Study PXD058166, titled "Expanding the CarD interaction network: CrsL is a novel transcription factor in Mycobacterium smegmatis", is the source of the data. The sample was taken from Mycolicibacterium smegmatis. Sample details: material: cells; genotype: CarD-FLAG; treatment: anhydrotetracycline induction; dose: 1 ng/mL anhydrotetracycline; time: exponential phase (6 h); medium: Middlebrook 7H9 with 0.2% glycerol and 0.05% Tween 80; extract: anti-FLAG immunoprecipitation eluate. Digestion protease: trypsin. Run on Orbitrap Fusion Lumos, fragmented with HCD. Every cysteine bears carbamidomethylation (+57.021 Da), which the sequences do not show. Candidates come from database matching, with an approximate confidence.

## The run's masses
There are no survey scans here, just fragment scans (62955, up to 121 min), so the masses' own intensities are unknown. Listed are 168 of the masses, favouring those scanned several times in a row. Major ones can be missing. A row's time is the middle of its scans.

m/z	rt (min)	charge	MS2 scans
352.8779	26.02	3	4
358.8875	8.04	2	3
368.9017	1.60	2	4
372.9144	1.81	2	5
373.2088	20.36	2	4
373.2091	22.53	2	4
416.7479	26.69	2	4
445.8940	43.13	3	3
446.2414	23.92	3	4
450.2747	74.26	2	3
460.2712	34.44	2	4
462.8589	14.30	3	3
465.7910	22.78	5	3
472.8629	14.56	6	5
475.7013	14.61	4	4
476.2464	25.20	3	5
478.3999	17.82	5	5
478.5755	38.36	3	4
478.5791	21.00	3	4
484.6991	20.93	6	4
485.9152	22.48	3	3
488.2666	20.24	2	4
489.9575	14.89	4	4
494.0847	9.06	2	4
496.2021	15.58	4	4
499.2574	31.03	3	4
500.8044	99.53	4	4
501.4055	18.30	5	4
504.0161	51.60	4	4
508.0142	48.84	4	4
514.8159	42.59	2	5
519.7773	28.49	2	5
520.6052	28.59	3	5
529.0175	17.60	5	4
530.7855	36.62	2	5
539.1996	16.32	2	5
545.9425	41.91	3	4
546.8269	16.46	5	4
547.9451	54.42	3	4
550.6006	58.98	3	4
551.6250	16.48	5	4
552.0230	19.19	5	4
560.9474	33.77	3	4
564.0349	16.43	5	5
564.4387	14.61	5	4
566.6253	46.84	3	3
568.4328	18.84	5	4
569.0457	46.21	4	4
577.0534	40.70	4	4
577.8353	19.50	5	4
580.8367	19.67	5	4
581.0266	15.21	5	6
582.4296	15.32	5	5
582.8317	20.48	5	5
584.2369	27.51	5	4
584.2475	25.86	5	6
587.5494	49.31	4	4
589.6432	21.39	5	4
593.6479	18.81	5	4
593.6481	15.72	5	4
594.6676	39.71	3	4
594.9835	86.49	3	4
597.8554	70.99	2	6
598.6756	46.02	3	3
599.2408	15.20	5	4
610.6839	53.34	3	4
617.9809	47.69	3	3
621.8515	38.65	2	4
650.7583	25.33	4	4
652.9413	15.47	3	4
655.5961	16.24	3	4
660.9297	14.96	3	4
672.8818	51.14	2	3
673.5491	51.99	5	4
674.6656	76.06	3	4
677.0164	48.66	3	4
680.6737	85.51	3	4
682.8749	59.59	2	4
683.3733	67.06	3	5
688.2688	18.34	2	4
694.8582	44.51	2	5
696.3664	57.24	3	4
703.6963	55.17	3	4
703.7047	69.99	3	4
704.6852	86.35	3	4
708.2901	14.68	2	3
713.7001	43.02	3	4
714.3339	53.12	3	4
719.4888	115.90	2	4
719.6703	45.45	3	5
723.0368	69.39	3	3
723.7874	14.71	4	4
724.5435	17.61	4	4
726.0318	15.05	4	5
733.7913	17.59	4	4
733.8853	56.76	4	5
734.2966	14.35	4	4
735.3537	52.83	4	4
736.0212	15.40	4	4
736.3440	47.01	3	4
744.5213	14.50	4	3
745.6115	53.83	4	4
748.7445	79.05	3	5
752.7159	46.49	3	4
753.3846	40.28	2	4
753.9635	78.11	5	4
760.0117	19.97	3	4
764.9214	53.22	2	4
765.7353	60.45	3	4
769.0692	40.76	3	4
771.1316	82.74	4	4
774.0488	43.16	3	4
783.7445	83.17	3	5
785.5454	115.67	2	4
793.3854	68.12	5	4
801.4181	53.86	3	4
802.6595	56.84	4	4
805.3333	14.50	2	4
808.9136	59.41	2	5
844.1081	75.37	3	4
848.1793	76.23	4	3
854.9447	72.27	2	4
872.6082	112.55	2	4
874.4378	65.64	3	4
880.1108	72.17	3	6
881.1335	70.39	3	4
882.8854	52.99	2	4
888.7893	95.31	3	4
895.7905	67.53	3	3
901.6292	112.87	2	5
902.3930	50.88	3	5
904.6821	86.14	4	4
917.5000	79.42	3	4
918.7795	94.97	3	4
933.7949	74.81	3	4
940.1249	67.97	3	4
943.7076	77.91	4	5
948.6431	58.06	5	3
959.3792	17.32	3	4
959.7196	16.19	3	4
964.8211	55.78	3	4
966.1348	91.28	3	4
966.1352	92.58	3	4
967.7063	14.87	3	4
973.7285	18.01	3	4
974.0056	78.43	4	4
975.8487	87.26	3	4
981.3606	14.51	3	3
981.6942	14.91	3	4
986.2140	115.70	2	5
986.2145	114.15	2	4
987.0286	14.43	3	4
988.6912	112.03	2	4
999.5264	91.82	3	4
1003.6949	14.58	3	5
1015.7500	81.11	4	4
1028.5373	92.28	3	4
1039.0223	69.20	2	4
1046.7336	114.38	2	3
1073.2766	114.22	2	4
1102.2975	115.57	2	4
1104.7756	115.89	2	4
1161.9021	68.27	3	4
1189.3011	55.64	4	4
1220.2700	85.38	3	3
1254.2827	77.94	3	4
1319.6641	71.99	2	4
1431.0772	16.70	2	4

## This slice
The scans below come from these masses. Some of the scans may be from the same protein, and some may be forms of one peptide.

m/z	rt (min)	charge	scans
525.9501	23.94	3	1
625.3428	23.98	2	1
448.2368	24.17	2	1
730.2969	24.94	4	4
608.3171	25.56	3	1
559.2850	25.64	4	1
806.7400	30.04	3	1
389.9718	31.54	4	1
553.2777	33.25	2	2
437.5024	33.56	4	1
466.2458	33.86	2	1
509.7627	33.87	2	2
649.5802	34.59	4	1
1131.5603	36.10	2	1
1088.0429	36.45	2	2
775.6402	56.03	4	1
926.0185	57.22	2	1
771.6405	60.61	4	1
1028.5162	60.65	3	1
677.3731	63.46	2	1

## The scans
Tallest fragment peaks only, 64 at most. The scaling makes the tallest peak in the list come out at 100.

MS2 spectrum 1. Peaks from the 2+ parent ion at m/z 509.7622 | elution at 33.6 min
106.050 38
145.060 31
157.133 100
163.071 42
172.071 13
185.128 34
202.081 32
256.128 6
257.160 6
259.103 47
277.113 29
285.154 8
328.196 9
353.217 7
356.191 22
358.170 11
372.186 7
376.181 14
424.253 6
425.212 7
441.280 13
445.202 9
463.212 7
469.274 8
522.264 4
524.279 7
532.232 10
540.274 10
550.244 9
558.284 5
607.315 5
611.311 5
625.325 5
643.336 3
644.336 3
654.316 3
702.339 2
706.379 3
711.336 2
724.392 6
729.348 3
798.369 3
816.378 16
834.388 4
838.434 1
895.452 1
Peptide call: AIGGGLSSVGGGS
Estimated confidence: firm, 99%
From: Keratin, type II cytoskeletal 6A (KRT6A, P02538, Homo sapiens) (or a close relative), a common contaminant
Ions assigned: 106.050 [y1 +S], 163.071 [y2 +G], 277.113 [y4 +GG], 376.181 [y5 +V], 463.212 [y6 +S], 550.244 [y7 +S], 834.388 [y11], 185.128 [b2 +AI], 356.191 [b5 +GGG], 469.274 [b6 +L], 643.336 [b8 +SS], 145.060 [y2-18], 202.081 [y3-18], 259.103 [y4-18], 358.170 [y5-18], 445.202 [y6-18], 532.232 [y7-18], 702.339 [y9-18], 816.378 [y11-18], 625.325 [b8-18], 724.392 [b9-18], 838.434 [b11-18], 895.452 [b12-18], 157.133 [a2], 328.196 [a5], 441.280 [a6], 172.071 [GGG internal], 285.154 [IGGG internal]

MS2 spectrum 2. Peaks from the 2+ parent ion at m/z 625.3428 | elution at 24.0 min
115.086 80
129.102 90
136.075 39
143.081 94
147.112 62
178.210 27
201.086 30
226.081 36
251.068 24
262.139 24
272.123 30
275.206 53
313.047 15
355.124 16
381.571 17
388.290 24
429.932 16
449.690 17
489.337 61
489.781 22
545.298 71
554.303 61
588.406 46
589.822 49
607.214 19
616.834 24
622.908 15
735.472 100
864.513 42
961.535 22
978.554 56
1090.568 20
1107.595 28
Peptide call: AAENEFVTLKK
Estimated confidence: firm, 99%
From: Keratin, type II cytoskeletal 6A (KRT6A, P02538, Homo sapiens) (or a close relative), a common contaminant
Ions assigned: 147.112 [y1 +K], 275.206 [y2 +K], 388.290 [y3 +L], 489.337 [y4 +T], 588.406 [y5 +V], 735.472 [y6 +F], 864.513 [y7 +E], 978.554 [y8 +N], 489.781 [y8^2+], 1107.595 [y9 +E], 554.303 [y9^2+], 589.822 [y10^2+ +A], 143.081 [b2 +AA], 272.123 [b3 +E], 129.102 [y1-18], 961.535 [y8-17], 1090.568 [y9-17], 545.298 [y9-18^2+], 115.086 [a2], 201.086 [AE internal]

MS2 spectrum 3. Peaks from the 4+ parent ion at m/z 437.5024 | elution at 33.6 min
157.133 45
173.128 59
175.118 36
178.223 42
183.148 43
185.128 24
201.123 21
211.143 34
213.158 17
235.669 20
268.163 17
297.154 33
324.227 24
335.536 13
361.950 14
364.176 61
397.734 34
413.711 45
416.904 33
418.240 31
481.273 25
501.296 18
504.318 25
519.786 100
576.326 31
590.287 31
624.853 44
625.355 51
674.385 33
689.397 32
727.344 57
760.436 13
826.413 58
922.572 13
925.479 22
Peptide call: AAALTAPLLVVHGDKDR
Estimated confidence: firm, 99%
From: Monoacylglycerol lipase (MSMEG_0220, A0QNZ7)
Ions assigned: 175.118 [y1 +R], 418.240 [y3 +KD], 590.287 [y5 +GD], 727.344 [y6 +H], 364.176 [y6^2+], 826.413 [y7 +V], 413.711 [y7^2+], 925.479 [y8 +V], 519.786 [y9^2+ +L], 576.326 [y10^2+ +L], 624.853 [y11^2+ +P], 416.904 [y11^3+], 481.273 [b6-18], 157.133 [AL-28 internal], 183.148 [PL-28 internal], 185.128 [AL internal], 211.143 [PL internal], 213.158 [LV internal], 324.227 [PLL internal], 625.355 [y11^2+ isotope]

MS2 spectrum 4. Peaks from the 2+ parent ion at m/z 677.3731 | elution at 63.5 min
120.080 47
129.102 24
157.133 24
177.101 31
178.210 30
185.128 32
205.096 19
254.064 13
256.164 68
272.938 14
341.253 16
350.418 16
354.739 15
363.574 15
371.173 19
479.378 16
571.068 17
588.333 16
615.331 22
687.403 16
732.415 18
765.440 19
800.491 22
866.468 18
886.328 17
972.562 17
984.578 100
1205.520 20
Peptide call: FSFTALVIVGDGK
Estimated confidence: good, 90%
From: Small ribosomal subunit protein uS5 (rpsE, A0QSG6)
Ions assigned: 588.333 [y6], 687.403 [y7 +V], 800.491 [y8 +L], 972.562 [y10 +TA], 129.102 [y1-18], 120.080 [Imm-F]

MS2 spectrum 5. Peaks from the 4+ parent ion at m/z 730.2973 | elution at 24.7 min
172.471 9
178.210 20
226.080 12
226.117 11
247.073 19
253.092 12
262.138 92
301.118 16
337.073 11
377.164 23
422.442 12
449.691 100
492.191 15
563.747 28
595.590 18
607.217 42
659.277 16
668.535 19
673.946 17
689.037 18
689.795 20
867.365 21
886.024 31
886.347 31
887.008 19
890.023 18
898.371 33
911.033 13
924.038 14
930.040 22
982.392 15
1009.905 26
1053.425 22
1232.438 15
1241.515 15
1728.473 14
Peptide call: unknown

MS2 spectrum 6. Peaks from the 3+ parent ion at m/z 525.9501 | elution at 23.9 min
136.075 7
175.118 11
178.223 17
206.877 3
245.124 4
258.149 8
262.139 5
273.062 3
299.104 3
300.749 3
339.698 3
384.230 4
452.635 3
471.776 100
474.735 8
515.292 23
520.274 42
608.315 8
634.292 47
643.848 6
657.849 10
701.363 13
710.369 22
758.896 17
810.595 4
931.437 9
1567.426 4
Peptide call: RGFSAN[Deamidated]SARLPGVSR
Estimated confidence: firm, 99%
From: Keratin, type II cytoskeletal 6A (KRT6A, P02538, Homo sapiens) (or a close relative), a common contaminant
Ions assigned: 175.118 [y1 +R], 515.292 [y5], 258.149 [y5^2+], 471.776 [y9^2+], 710.369 [y14^2+], 634.292 [b6], 474.735 [b9^2+ +SAR], 608.315 [b12^2+ +LPG], 657.849 [b13^2+ +V], 701.363 [b14^2+ +S], 245.124 [y2-17], 384.230 [y7-17^2+], 931.437 [b9-17], 520.274 [precursor-17^3+]

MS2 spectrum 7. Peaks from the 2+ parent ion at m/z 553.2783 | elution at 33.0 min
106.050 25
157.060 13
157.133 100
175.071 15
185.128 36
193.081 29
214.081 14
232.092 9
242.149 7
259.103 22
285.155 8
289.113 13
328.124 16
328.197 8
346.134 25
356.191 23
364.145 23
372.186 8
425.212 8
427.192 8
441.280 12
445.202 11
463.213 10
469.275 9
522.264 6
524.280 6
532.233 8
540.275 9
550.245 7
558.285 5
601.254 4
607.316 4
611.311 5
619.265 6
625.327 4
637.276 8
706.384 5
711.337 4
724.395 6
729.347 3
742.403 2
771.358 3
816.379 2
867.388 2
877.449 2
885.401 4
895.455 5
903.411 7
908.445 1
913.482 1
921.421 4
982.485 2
Relative to scan 1, this peptide measures about 87.03 Da heavier. Shared peaks include that scan's b2, b5, b6 and y1. Shifted by that mass: scan 1's y4 to 364.145 (y5 here), y5 to 463.213 (y6 here), y6 to 550.245 (y7 here), y7 to 637.276 (y8 here), y11 to 921.421 (y12 here).
Peptide call: AIGGGLSSVGGGSS
Estimated confidence: firm, 99%
From: Keratin, type II cytoskeletal 6A (KRT6A, P02538, Homo sapiens) (or a close relative), a common contaminant
Ions assigned: 106.050 [y1 +S], 193.081 [y2 +S], 364.145 [y5 +GGG], 463.213 [y6 +V], 550.245 [y7 +S], 637.276 [y8 +S], 921.421 [y12], 185.128 [b2 +AI], 242.149 [b3 +G], 356.191 [b5 +GG], 469.275 [b6 +L], 742.403 [b9 +SSV], 175.071 [y2-18], 232.092 [y3-18], 289.113 [y4-18], 346.134 [y5-18], 445.202 [y6-18], 532.233 [y7-18], 619.265 [y8-18], 903.411 [y12-18], 625.327 [b8-18], 724.395 [b9-18], 895.455 [b12-18], 982.485 [b13-18], 157.133 [a2], 328.197 [a5], 441.280 [a6], 259.103 [GGGS internal], 285.155 [IGGG internal]

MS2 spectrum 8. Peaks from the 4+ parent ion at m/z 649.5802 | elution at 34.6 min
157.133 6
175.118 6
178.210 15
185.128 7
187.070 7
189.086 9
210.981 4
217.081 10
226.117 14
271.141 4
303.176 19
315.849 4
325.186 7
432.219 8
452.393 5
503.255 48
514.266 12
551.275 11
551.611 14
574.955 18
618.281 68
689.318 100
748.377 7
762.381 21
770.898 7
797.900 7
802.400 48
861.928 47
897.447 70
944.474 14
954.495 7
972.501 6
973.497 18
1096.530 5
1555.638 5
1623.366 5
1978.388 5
Peptide call: SEIDHVKKQCANLQAAIADAEQR
Estimated confidence: firm, 99%
From: Keratin, type II cytoskeletal 6A (KRT6A, P02538, Homo sapiens) (or a close relative), a common contaminant
Ions assigned: 175.118 [y1 +R], 303.176 [y2 +Q], 432.219 [y3 +E], 503.255 [y4 +A], 618.281 [y5 +D], 689.318 [y6 +A], 802.400 [y7 +I], 944.474 [y9 +AA], 217.081 [b2 +SE], 762.381 [b13^2+], 551.275 [b14^3+ +Q], 861.928 [b15^2+ +A], 574.955 [b15^3+], 897.447 [b16^2+ +A], 189.086 [a2], 157.133 [AI-28 internal], 185.128 [AI internal], 187.070 [AD internal], 271.141 [QAA internal], 551.611 [b14^3+ isotope]

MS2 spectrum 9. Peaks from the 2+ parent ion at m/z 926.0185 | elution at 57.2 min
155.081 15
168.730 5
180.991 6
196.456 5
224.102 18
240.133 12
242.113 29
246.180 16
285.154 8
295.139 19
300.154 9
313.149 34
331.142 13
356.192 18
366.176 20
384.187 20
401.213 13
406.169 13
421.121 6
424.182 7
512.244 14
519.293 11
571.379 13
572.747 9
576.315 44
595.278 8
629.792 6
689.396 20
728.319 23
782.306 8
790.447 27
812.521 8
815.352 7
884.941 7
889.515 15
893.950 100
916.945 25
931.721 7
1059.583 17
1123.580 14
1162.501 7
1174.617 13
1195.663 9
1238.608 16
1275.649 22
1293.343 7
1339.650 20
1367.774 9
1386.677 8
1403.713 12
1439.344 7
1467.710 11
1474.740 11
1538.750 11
Peptide call: unidentified

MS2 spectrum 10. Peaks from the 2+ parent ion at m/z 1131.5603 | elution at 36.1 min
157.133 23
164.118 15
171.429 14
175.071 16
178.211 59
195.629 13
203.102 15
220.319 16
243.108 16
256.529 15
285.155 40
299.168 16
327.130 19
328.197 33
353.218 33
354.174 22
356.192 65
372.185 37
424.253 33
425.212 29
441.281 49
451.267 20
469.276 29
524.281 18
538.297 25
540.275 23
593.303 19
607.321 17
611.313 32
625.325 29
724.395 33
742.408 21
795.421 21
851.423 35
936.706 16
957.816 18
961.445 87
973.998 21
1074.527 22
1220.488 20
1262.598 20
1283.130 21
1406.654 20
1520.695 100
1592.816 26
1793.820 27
Compared with scan 7, this peptide measures about 1156.56 Da heavier. Recurring here: scan 7's b5, b6 and b9. Moved by the same mass: scan 7's y1 to 1262.598 (y12 here), y5 to 1520.695 (y16 here), y8 to 1793.820 (y19 here).
Peptide call: AIGGGLSSVGGGSSTIKYTTTSSSS
Estimated confidence: good, 90%
From: Keratin, type II cytoskeletal 6A (KRT6A, P02538, Homo sapiens) (or a close relative), a common contaminant
Ions assigned: 961.445 [y9], 1074.527 [y10 +I], 1262.598 [y12 +ST], 1406.654 [y14 +GS], 1520.695 [y16 +GG], 1793.820 [y19 +SSV], 299.168 [b4], 356.192 [b5 +G], 469.276 [b6 +L], 742.408 [b9 +SSV], 1592.816 [b18], 175.071 [y2-18], 451.267 [b6-18], 538.297 [b7-18], 625.325 [b8-18], 724.395 [b9-18], 157.133 [a2], 328.197 [a5], 441.281 [a6], 203.102 [TT internal], 285.155 [IGGG internal]

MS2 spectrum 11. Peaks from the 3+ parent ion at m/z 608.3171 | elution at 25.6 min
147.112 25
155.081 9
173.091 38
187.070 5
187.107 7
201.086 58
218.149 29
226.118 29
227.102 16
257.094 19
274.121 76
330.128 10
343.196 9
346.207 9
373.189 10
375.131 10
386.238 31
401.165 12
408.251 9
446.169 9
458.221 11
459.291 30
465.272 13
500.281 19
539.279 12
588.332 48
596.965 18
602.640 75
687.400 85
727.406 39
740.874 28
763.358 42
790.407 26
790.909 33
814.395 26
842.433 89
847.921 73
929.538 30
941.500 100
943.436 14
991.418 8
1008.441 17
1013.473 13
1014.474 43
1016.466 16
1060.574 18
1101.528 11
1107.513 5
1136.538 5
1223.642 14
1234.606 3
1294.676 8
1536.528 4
Peptide call: KDVDAAYMNKVELQAK
Estimated confidence: firm, 99%
From: Keratin, type II cytoskeletal 6A (KRT6A, P02538, Homo sapiens) (or a close relative), a common contaminant
Ions assigned: 147.112 [y1 +K], 218.149 [y2 +A], 346.207 [y3 +Q], 459.291 [y4 +L], 588.332 [y5 +E], 687.400 [y6 +V], 408.251 [y7^2+ +K], 929.538 [y8 +N], 465.272 [y8^2+], 1060.574 [y9 +M], 1223.642 [y10 +Y], 1294.676 [y11 +A], 740.874 [y13^2+ +DA], 790.407 [y14^2+ +V], 847.921 [y15^2+ +D], 343.196 [b3 +KDV], 458.221 [b4 +D], 763.358 [b7 +AAY], 1008.441 [b9 +MN], 1136.538 [b10 +K], 226.118 [b2-18], 227.102 [b2-17], 991.418 [b9-17], 602.640 [precursor-17^3+], 187.070 [DA internal], 330.128 [DVD internal], 401.165 [DVDA internal], 790.909 [y14^2+ isotope]

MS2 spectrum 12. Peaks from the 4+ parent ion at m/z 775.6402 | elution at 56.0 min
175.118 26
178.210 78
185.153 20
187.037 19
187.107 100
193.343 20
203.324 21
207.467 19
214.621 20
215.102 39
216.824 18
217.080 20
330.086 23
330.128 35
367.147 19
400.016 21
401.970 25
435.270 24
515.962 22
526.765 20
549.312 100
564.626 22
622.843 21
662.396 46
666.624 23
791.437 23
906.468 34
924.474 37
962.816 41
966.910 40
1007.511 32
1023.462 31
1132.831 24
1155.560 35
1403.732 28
Peptide call: DVDAAYM[Oxidation]NKVELQAKADTLTDEINFLR
Estimated confidence: good, 90%
From: Keratin, type II cytoskeletal 6A (KRT6A, P02538, Homo sapiens) (or a close relative), a common contaminant
Ions assigned: 175.118 [y1 +R], 435.270 [y3 +FL], 549.312 [y4 +N], 662.396 [y5 +I], 791.437 [y6 +E], 906.468 [y7 +D], 1007.511 [y8 +T], 215.102 [b2 +DV], 330.128 [b3 +D], 187.107 [a2], 217.080 [DT internal]

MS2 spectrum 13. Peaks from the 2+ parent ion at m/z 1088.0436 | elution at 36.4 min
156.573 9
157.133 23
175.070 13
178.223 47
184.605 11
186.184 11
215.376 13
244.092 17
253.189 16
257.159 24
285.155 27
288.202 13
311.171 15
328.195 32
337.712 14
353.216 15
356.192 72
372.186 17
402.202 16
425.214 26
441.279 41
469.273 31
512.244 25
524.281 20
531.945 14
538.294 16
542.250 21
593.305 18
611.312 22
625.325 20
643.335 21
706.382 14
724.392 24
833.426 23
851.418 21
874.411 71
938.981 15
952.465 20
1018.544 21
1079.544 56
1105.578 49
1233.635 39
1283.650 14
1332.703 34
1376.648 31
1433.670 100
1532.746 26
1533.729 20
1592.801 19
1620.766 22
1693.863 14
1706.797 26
Compared with scan 10, the neutral mass is about 87.03 Da lighter. The peaks in common include that scan's b5, b6 and b18. Moved by the same mass: that scan's y9 to 874.411 (y8 here), y16 to 1433.670 (y15 here), y19 to 1706.797 (y18 here).
Peptide call: AIGGGLSSVGGGSSTIKYTTTSSS
Estimated confidence: good, 90%
From: Keratin, type II cytoskeletal 6A (KRT6A, P02538, Homo sapiens) (or a close relative), a common contaminant
Ions assigned: 874.411 [y8], 1376.648 [y14], 1433.670 [y15 +G], 1532.746 [y16 +V], 1706.797 [y18 +SS], 356.192 [b5], 469.273 [b6 +L], 643.335 [b8 +SS], 1592.801 [b18], 1693.863 [b19 +T], 175.070 [y2-18], 538.294 [b7-18], 625.325 [b8-18], 724.392 [b9-18], 1283.650 [b16-18], 706.382 [b17-18^2+], 157.133 [a2], 328.195 [a5], 441.279 [a6], 285.155 [IGGG internal]

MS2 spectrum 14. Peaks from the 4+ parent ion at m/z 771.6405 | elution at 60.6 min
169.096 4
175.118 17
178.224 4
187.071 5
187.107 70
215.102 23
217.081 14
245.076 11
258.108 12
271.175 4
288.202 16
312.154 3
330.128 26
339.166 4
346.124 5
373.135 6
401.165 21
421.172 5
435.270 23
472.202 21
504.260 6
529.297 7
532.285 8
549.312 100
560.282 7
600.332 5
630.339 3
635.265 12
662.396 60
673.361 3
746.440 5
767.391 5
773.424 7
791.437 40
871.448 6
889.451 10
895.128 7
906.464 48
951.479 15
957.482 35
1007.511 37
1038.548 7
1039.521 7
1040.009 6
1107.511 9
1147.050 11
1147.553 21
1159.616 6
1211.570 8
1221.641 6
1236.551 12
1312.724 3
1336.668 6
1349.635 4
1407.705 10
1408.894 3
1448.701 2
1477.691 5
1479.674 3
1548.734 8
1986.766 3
Compared with scan 12, the neutral mass is about 16.00 Da lighter. Recurring here: that scan's b3, y1, y3, y4, y5, y6, y7 and y8.
Peptide call: DVDAAYMNKVELQAKADTLTDEINFLR
Estimated confidence: firm, 99%
From: Keratin, type II cytoskeletal 6A (KRT6A, P02538, Homo sapiens) (or a close relative), a common contaminant
Ions assigned: 175.118 [y1 +R], 288.202 [y2 +L], 435.270 [y3 +F], 549.312 [y4 +N], 662.396 [y5 +I], 791.437 [y6 +E], 906.464 [y7 +D], 1007.511 [y8 +T], 504.260 [y8^2+], 1221.641 [y10 +TL], 1336.668 [y11 +D], 1407.705 [y12 +A], 1038.548 [y18^2+], 1159.616 [y20^2+ +NK], 871.448 [y22^3+ +YM], 895.128 [y23^3+ +A], 215.102 [b2 +DV], 330.128 [b3 +D], 401.165 [b4 +A], 472.202 [b5 +A], 635.265 [b6 +Y], 1107.511 [b10], 1236.551 [b11 +E], 1349.635 [b12 +L], 1477.691 [b13 +Q], 1548.734 [b14 +A], 1147.050 [b21^2+], 1211.570 [b22^2+ +E], 271.175 [y2-17], 532.285 [y4-17], 187.107 [a2], 187.071 [DA internal], 217.081 [DT internal], 245.076 [DE internal], 258.108 [DAA internal], 346.124 [TDE internal], 421.172 [DAAY internal], 1147.553 [b21^2+ isotope]

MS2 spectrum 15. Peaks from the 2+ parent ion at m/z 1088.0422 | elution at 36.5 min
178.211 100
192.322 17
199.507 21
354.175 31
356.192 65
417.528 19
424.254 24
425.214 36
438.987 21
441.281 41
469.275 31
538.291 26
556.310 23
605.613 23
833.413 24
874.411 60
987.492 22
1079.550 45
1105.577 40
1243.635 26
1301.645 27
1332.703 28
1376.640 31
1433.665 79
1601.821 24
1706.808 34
The same precursor as scan 13 and at about the same time. Shared peaks include scan 13's b5, b6, y8, y14, y15 and y18.
Peptide call: AIGGGLSSVGGGSSTIKYTTTSSS
Estimated confidence: good, 90%
From: Keratin, type II cytoskeletal 6A (KRT6A, P02538, Homo sapiens) (or a close relative), a common contaminant
Ions assigned: 874.411 [y8], 987.492 [y9 +I], 1376.640 [y14], 1433.665 [y15 +G], 1706.808 [y18 +SSV], 356.192 [b5], 469.275 [b6 +L], 556.310 [b7 +S], 1301.645 [b16], 538.291 [b7-18], 441.281 [a6]

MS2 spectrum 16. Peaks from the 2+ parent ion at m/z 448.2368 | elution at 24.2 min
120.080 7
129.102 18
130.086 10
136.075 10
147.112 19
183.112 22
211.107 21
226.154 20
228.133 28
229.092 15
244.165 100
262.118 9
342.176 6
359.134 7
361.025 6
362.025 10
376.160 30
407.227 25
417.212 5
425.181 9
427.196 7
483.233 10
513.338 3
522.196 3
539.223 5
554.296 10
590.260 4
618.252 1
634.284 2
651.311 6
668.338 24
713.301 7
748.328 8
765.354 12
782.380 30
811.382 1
Peptide call: unknown

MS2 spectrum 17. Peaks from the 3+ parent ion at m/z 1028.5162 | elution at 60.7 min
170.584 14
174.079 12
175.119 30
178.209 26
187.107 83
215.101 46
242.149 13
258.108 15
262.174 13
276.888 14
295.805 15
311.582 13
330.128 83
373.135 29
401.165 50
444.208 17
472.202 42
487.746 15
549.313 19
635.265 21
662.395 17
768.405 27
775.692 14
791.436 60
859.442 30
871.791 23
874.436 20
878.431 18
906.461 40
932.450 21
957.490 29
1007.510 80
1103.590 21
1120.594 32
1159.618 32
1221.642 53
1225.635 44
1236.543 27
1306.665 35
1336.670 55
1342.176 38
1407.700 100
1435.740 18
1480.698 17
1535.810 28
The same neutral mass as scan 14, at another charge and at about the same time. The peaks in common include that scan's y5, y6, y7, y8, y10, y11, y12 and y20^2+.
Peptide call: DVDAAYMNKVELQAKADTLTDEINFLR
Estimated confidence: firm, 99%
From: Keratin, type II cytoskeletal 6A (KRT6A, P02538, Homo sapiens) (or a close relative), a common contaminant
Ions assigned: 175.119 [y1 +R], 549.313 [y4 +NFL], 662.395 [y5 +I], 791.436 [y6 +E], 906.461 [y7 +D], 1007.510 [y8 +T], 1120.594 [y9 +L], 1221.642 [y10 +T], 1336.670 [y11 +D], 1407.700 [y12 +A], 1535.810 [y13 +K], 768.405 [y13^2+], 1159.618 [y20^2+], 1306.665 [y22^2+ +YM], 1342.176 [y23^2+ +A], 215.101 [b2 +DV], 330.128 [b3 +D], 401.165 [b4 +A], 472.202 [b5 +A], 635.265 [b6 +Y], 1236.543 [b11], 874.436 [b16^2+], 859.442 [y15-17^2+], 187.107 [a2], 444.208 [a5], 242.149 [LQ internal], 258.108 [DAA internal]

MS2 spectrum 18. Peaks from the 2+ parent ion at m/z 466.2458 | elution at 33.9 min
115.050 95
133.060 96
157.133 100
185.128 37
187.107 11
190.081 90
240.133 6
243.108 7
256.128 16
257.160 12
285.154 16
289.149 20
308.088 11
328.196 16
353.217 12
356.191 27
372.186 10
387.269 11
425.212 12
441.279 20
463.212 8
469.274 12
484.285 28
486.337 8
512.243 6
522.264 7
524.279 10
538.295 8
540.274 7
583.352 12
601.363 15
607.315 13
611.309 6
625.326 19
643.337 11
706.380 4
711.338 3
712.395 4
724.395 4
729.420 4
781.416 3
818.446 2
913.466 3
Compared with scan 1, this peptide measures about 87.03 Da lighter. Shared peaks include that scan's b2, b5, b6 and b8. Shifted by that mass: scan 1's y4 to 190.081 (y3 here), y5 to 289.149 (y4 here), y7 to 463.212 (y6 here).
Peptide call: AIGGGLSSVGGG
Estimated confidence: firm, 99%
From: Keratin, type II cytoskeletal 6A (KRT6A, P02538, Homo sapiens) (or a close relative), a common contaminant
Ions assigned: 133.060 [y2 +GG], 190.081 [y3 +G], 289.149 [y4 +V], 463.212 [y6 +SS], 185.128 [b2 +AI], 356.191 [b5 +GGG], 469.274 [b6 +L], 643.337 [b8 +SS], 115.050 [y2-18], 538.295 [b7-18], 625.326 [b8-18], 724.395 [b9-18], 781.416 [b10-18], 157.133 [a2], 328.196 [a5], 441.279 [a6], 187.107 [SV internal], 285.154 [IGGG internal]

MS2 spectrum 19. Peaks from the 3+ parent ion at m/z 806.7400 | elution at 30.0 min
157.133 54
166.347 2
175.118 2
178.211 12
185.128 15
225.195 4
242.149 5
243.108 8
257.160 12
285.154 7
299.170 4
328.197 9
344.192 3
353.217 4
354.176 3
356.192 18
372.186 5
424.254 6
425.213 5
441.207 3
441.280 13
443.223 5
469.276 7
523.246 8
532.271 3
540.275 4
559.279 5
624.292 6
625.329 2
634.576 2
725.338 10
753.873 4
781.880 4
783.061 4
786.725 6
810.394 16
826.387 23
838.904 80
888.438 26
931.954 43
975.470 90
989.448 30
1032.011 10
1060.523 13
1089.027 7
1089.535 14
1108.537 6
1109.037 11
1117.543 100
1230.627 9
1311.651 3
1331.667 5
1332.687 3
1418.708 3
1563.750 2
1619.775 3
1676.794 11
Against scan 10, the neutral mass is about 156.09 Da heavier. Recurring here: that scan's b4, b5 and b6. Moved by the same mass: scan 10's y9 to 1117.543 (y10 here), y10 to 1230.627 (y11 here), y12 to 1418.708 (y13 here), y16 to 1676.794 (y17 here).
Peptide call: AIGGGLSSVGGGSSTIKYTTTSSSSR
Estimated confidence: firm, 99%
From: Keratin, type II cytoskeletal 6A (KRT6A, P02538, Homo sapiens) (or a close relative), a common contaminant
Ions assigned: 175.118 [y1 +R], 523.246 [y5], 624.292 [y6 +T], 725.338 [y7 +T], 826.387 [y8 +T], 989.448 [y9 +Y], 1117.543 [y10 +K], 559.279 [y10^2+], 1230.627 [y11 +I], 1331.667 [y12 +T], 1418.708 [y13 +S], 781.880 [y15^2+ +GS], 1619.775 [y16 +G], 810.394 [y16^2+], 1676.794 [y17 +G], 838.904 [y17^2+], 888.438 [y18^2+ +V], 931.954 [y19^2+ +S], 975.470 [y20^2+ +S], 1032.011 [y21^2+ +L], 1060.523 [y22^2+ +G], 1089.027 [y23^2+ +G], 783.061 [y25^3+ +IG], 185.128 [b2 +AI], 242.149 [b3 +G], 299.170 [b4 +G], 356.192 [b5 +G], 469.276 [b6 +L], 1108.537 [y24-18^2+], 1109.037 [y24-17^2+], 625.329 [b8-18], 157.133 [a2], 328.197 [a5], 441.280 [a6], 285.154 [IGGG internal], 1089.535 [y23^2+ isotope]

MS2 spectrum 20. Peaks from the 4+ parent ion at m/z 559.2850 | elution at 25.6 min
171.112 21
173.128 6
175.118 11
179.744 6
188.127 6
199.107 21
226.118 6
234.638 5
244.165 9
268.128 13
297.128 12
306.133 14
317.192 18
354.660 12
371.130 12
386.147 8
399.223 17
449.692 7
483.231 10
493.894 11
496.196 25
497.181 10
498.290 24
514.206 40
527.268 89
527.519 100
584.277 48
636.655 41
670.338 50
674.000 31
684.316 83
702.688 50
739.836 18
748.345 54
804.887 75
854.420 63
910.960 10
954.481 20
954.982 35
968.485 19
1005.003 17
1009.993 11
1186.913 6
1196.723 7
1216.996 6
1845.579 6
Peptide call: not identified

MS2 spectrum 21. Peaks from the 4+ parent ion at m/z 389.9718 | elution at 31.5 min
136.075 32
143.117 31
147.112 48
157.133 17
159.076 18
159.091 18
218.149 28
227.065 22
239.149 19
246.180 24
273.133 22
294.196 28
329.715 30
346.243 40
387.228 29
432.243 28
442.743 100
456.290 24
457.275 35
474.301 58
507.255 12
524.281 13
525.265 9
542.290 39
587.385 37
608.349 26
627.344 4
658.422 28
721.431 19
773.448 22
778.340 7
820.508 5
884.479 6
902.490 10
Peptide call: NKLEGLEDALQKAK
Estimated confidence: firm, 99%
From: Keratin, type II cytoskeletal 6A (KRT6A, P02538, Homo sapiens) (or a close relative), a common contaminant
Ions assigned: 147.112 [y1 +K], 218.149 [y2 +A], 346.243 [y3 +K], 474.301 [y4 +Q], 587.385 [y5 +L], 294.196 [y5^2+], 658.422 [y6 +A], 329.715 [y6^2+], 773.448 [y7 +D], 387.228 [y7^2+], 902.490 [y8 +E], 542.290 [b5], 456.290 [y4-18], 457.275 [y4-17], 884.479 [y8-18], 442.743 [y8-18^2+], 524.281 [b5-18], 525.265 [b5-17]

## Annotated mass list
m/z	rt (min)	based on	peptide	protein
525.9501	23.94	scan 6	RGFSAN[Deamidated]SARLPGVSR	KRT6A of Homo sapiens (or a close relative), a contaminant
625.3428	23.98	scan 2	AAENEFVTLKK	KRT6A of Homo sapiens (or a close relative), a contaminant
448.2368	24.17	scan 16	unlabelled	-
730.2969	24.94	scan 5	unlabelled	-
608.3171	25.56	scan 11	KDVDAAYMNKVELQAK	KRT6A of Homo sapiens (or a close relative), a contaminant
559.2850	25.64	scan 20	unlabelled	-
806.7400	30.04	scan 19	AIGGGLSSVGGGSSTIKYTTTSSSSR	KRT6A of Homo sapiens (or a close relative), a contaminant
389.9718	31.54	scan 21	NKLEGLEDALQKAK	KRT6A of Homo sapiens (or a close relative), a contaminant
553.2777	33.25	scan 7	AIGGGLSSVGGGSS	KRT6A of Homo sapiens (or a close relative), a contaminant
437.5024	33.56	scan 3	AAALTAPLLVVHGDKDR	MSMEG_0220
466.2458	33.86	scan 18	AIGGGLSSVGGG	KRT6A of Homo sapiens (or a close relative), a contaminant
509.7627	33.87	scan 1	AIGGGLSSVGGGS	KRT6A of Homo sapiens (or a close relative), a contaminant
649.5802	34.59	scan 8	SEIDHVKKQCANLQAAIADAEQR	KRT6A of Homo sapiens (or a close relative), a contaminant
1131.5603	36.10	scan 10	AIGGGLSSVGGGSSTIKYTTTSSSS	KRT6A of Homo sapiens (or a close relative), a contaminant
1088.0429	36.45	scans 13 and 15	AIGGGLSSVGGGSSTIKYTTTSSS	KRT6A of Homo sapiens (or a close relative), a contaminant
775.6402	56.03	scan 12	DVDAAYM[Oxidation]NKVELQAKADTLTDEINFLR	KRT6A of Homo sapiens (or a close relative), a contaminant
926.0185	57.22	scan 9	unlabelled	-
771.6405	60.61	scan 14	DVDAAYMNKVELQAKADTLTDEINFLR	KRT6A of Homo sapiens (or a close relative), a contaminant
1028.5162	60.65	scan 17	DVDAAYMNKVELQAKADTLTDEINFLR	KRT6A of Homo sapiens (or a close relative), a contaminant
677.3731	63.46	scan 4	FSFTALVIVGDGK	rpsE

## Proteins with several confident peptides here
- Scans 1, 2, 6, 7, 8, 10, 11, 12, 13, 14, 15, 17, 18, 19 and 21: 12 peptides of Keratin, type II cytoskeletal 6A (KRT6A, P02538, Homo sapiens), a common contaminant. These scans cover residues 16-30, 262-299, 393-415, 425-438 and 534-559 of its 564 residues.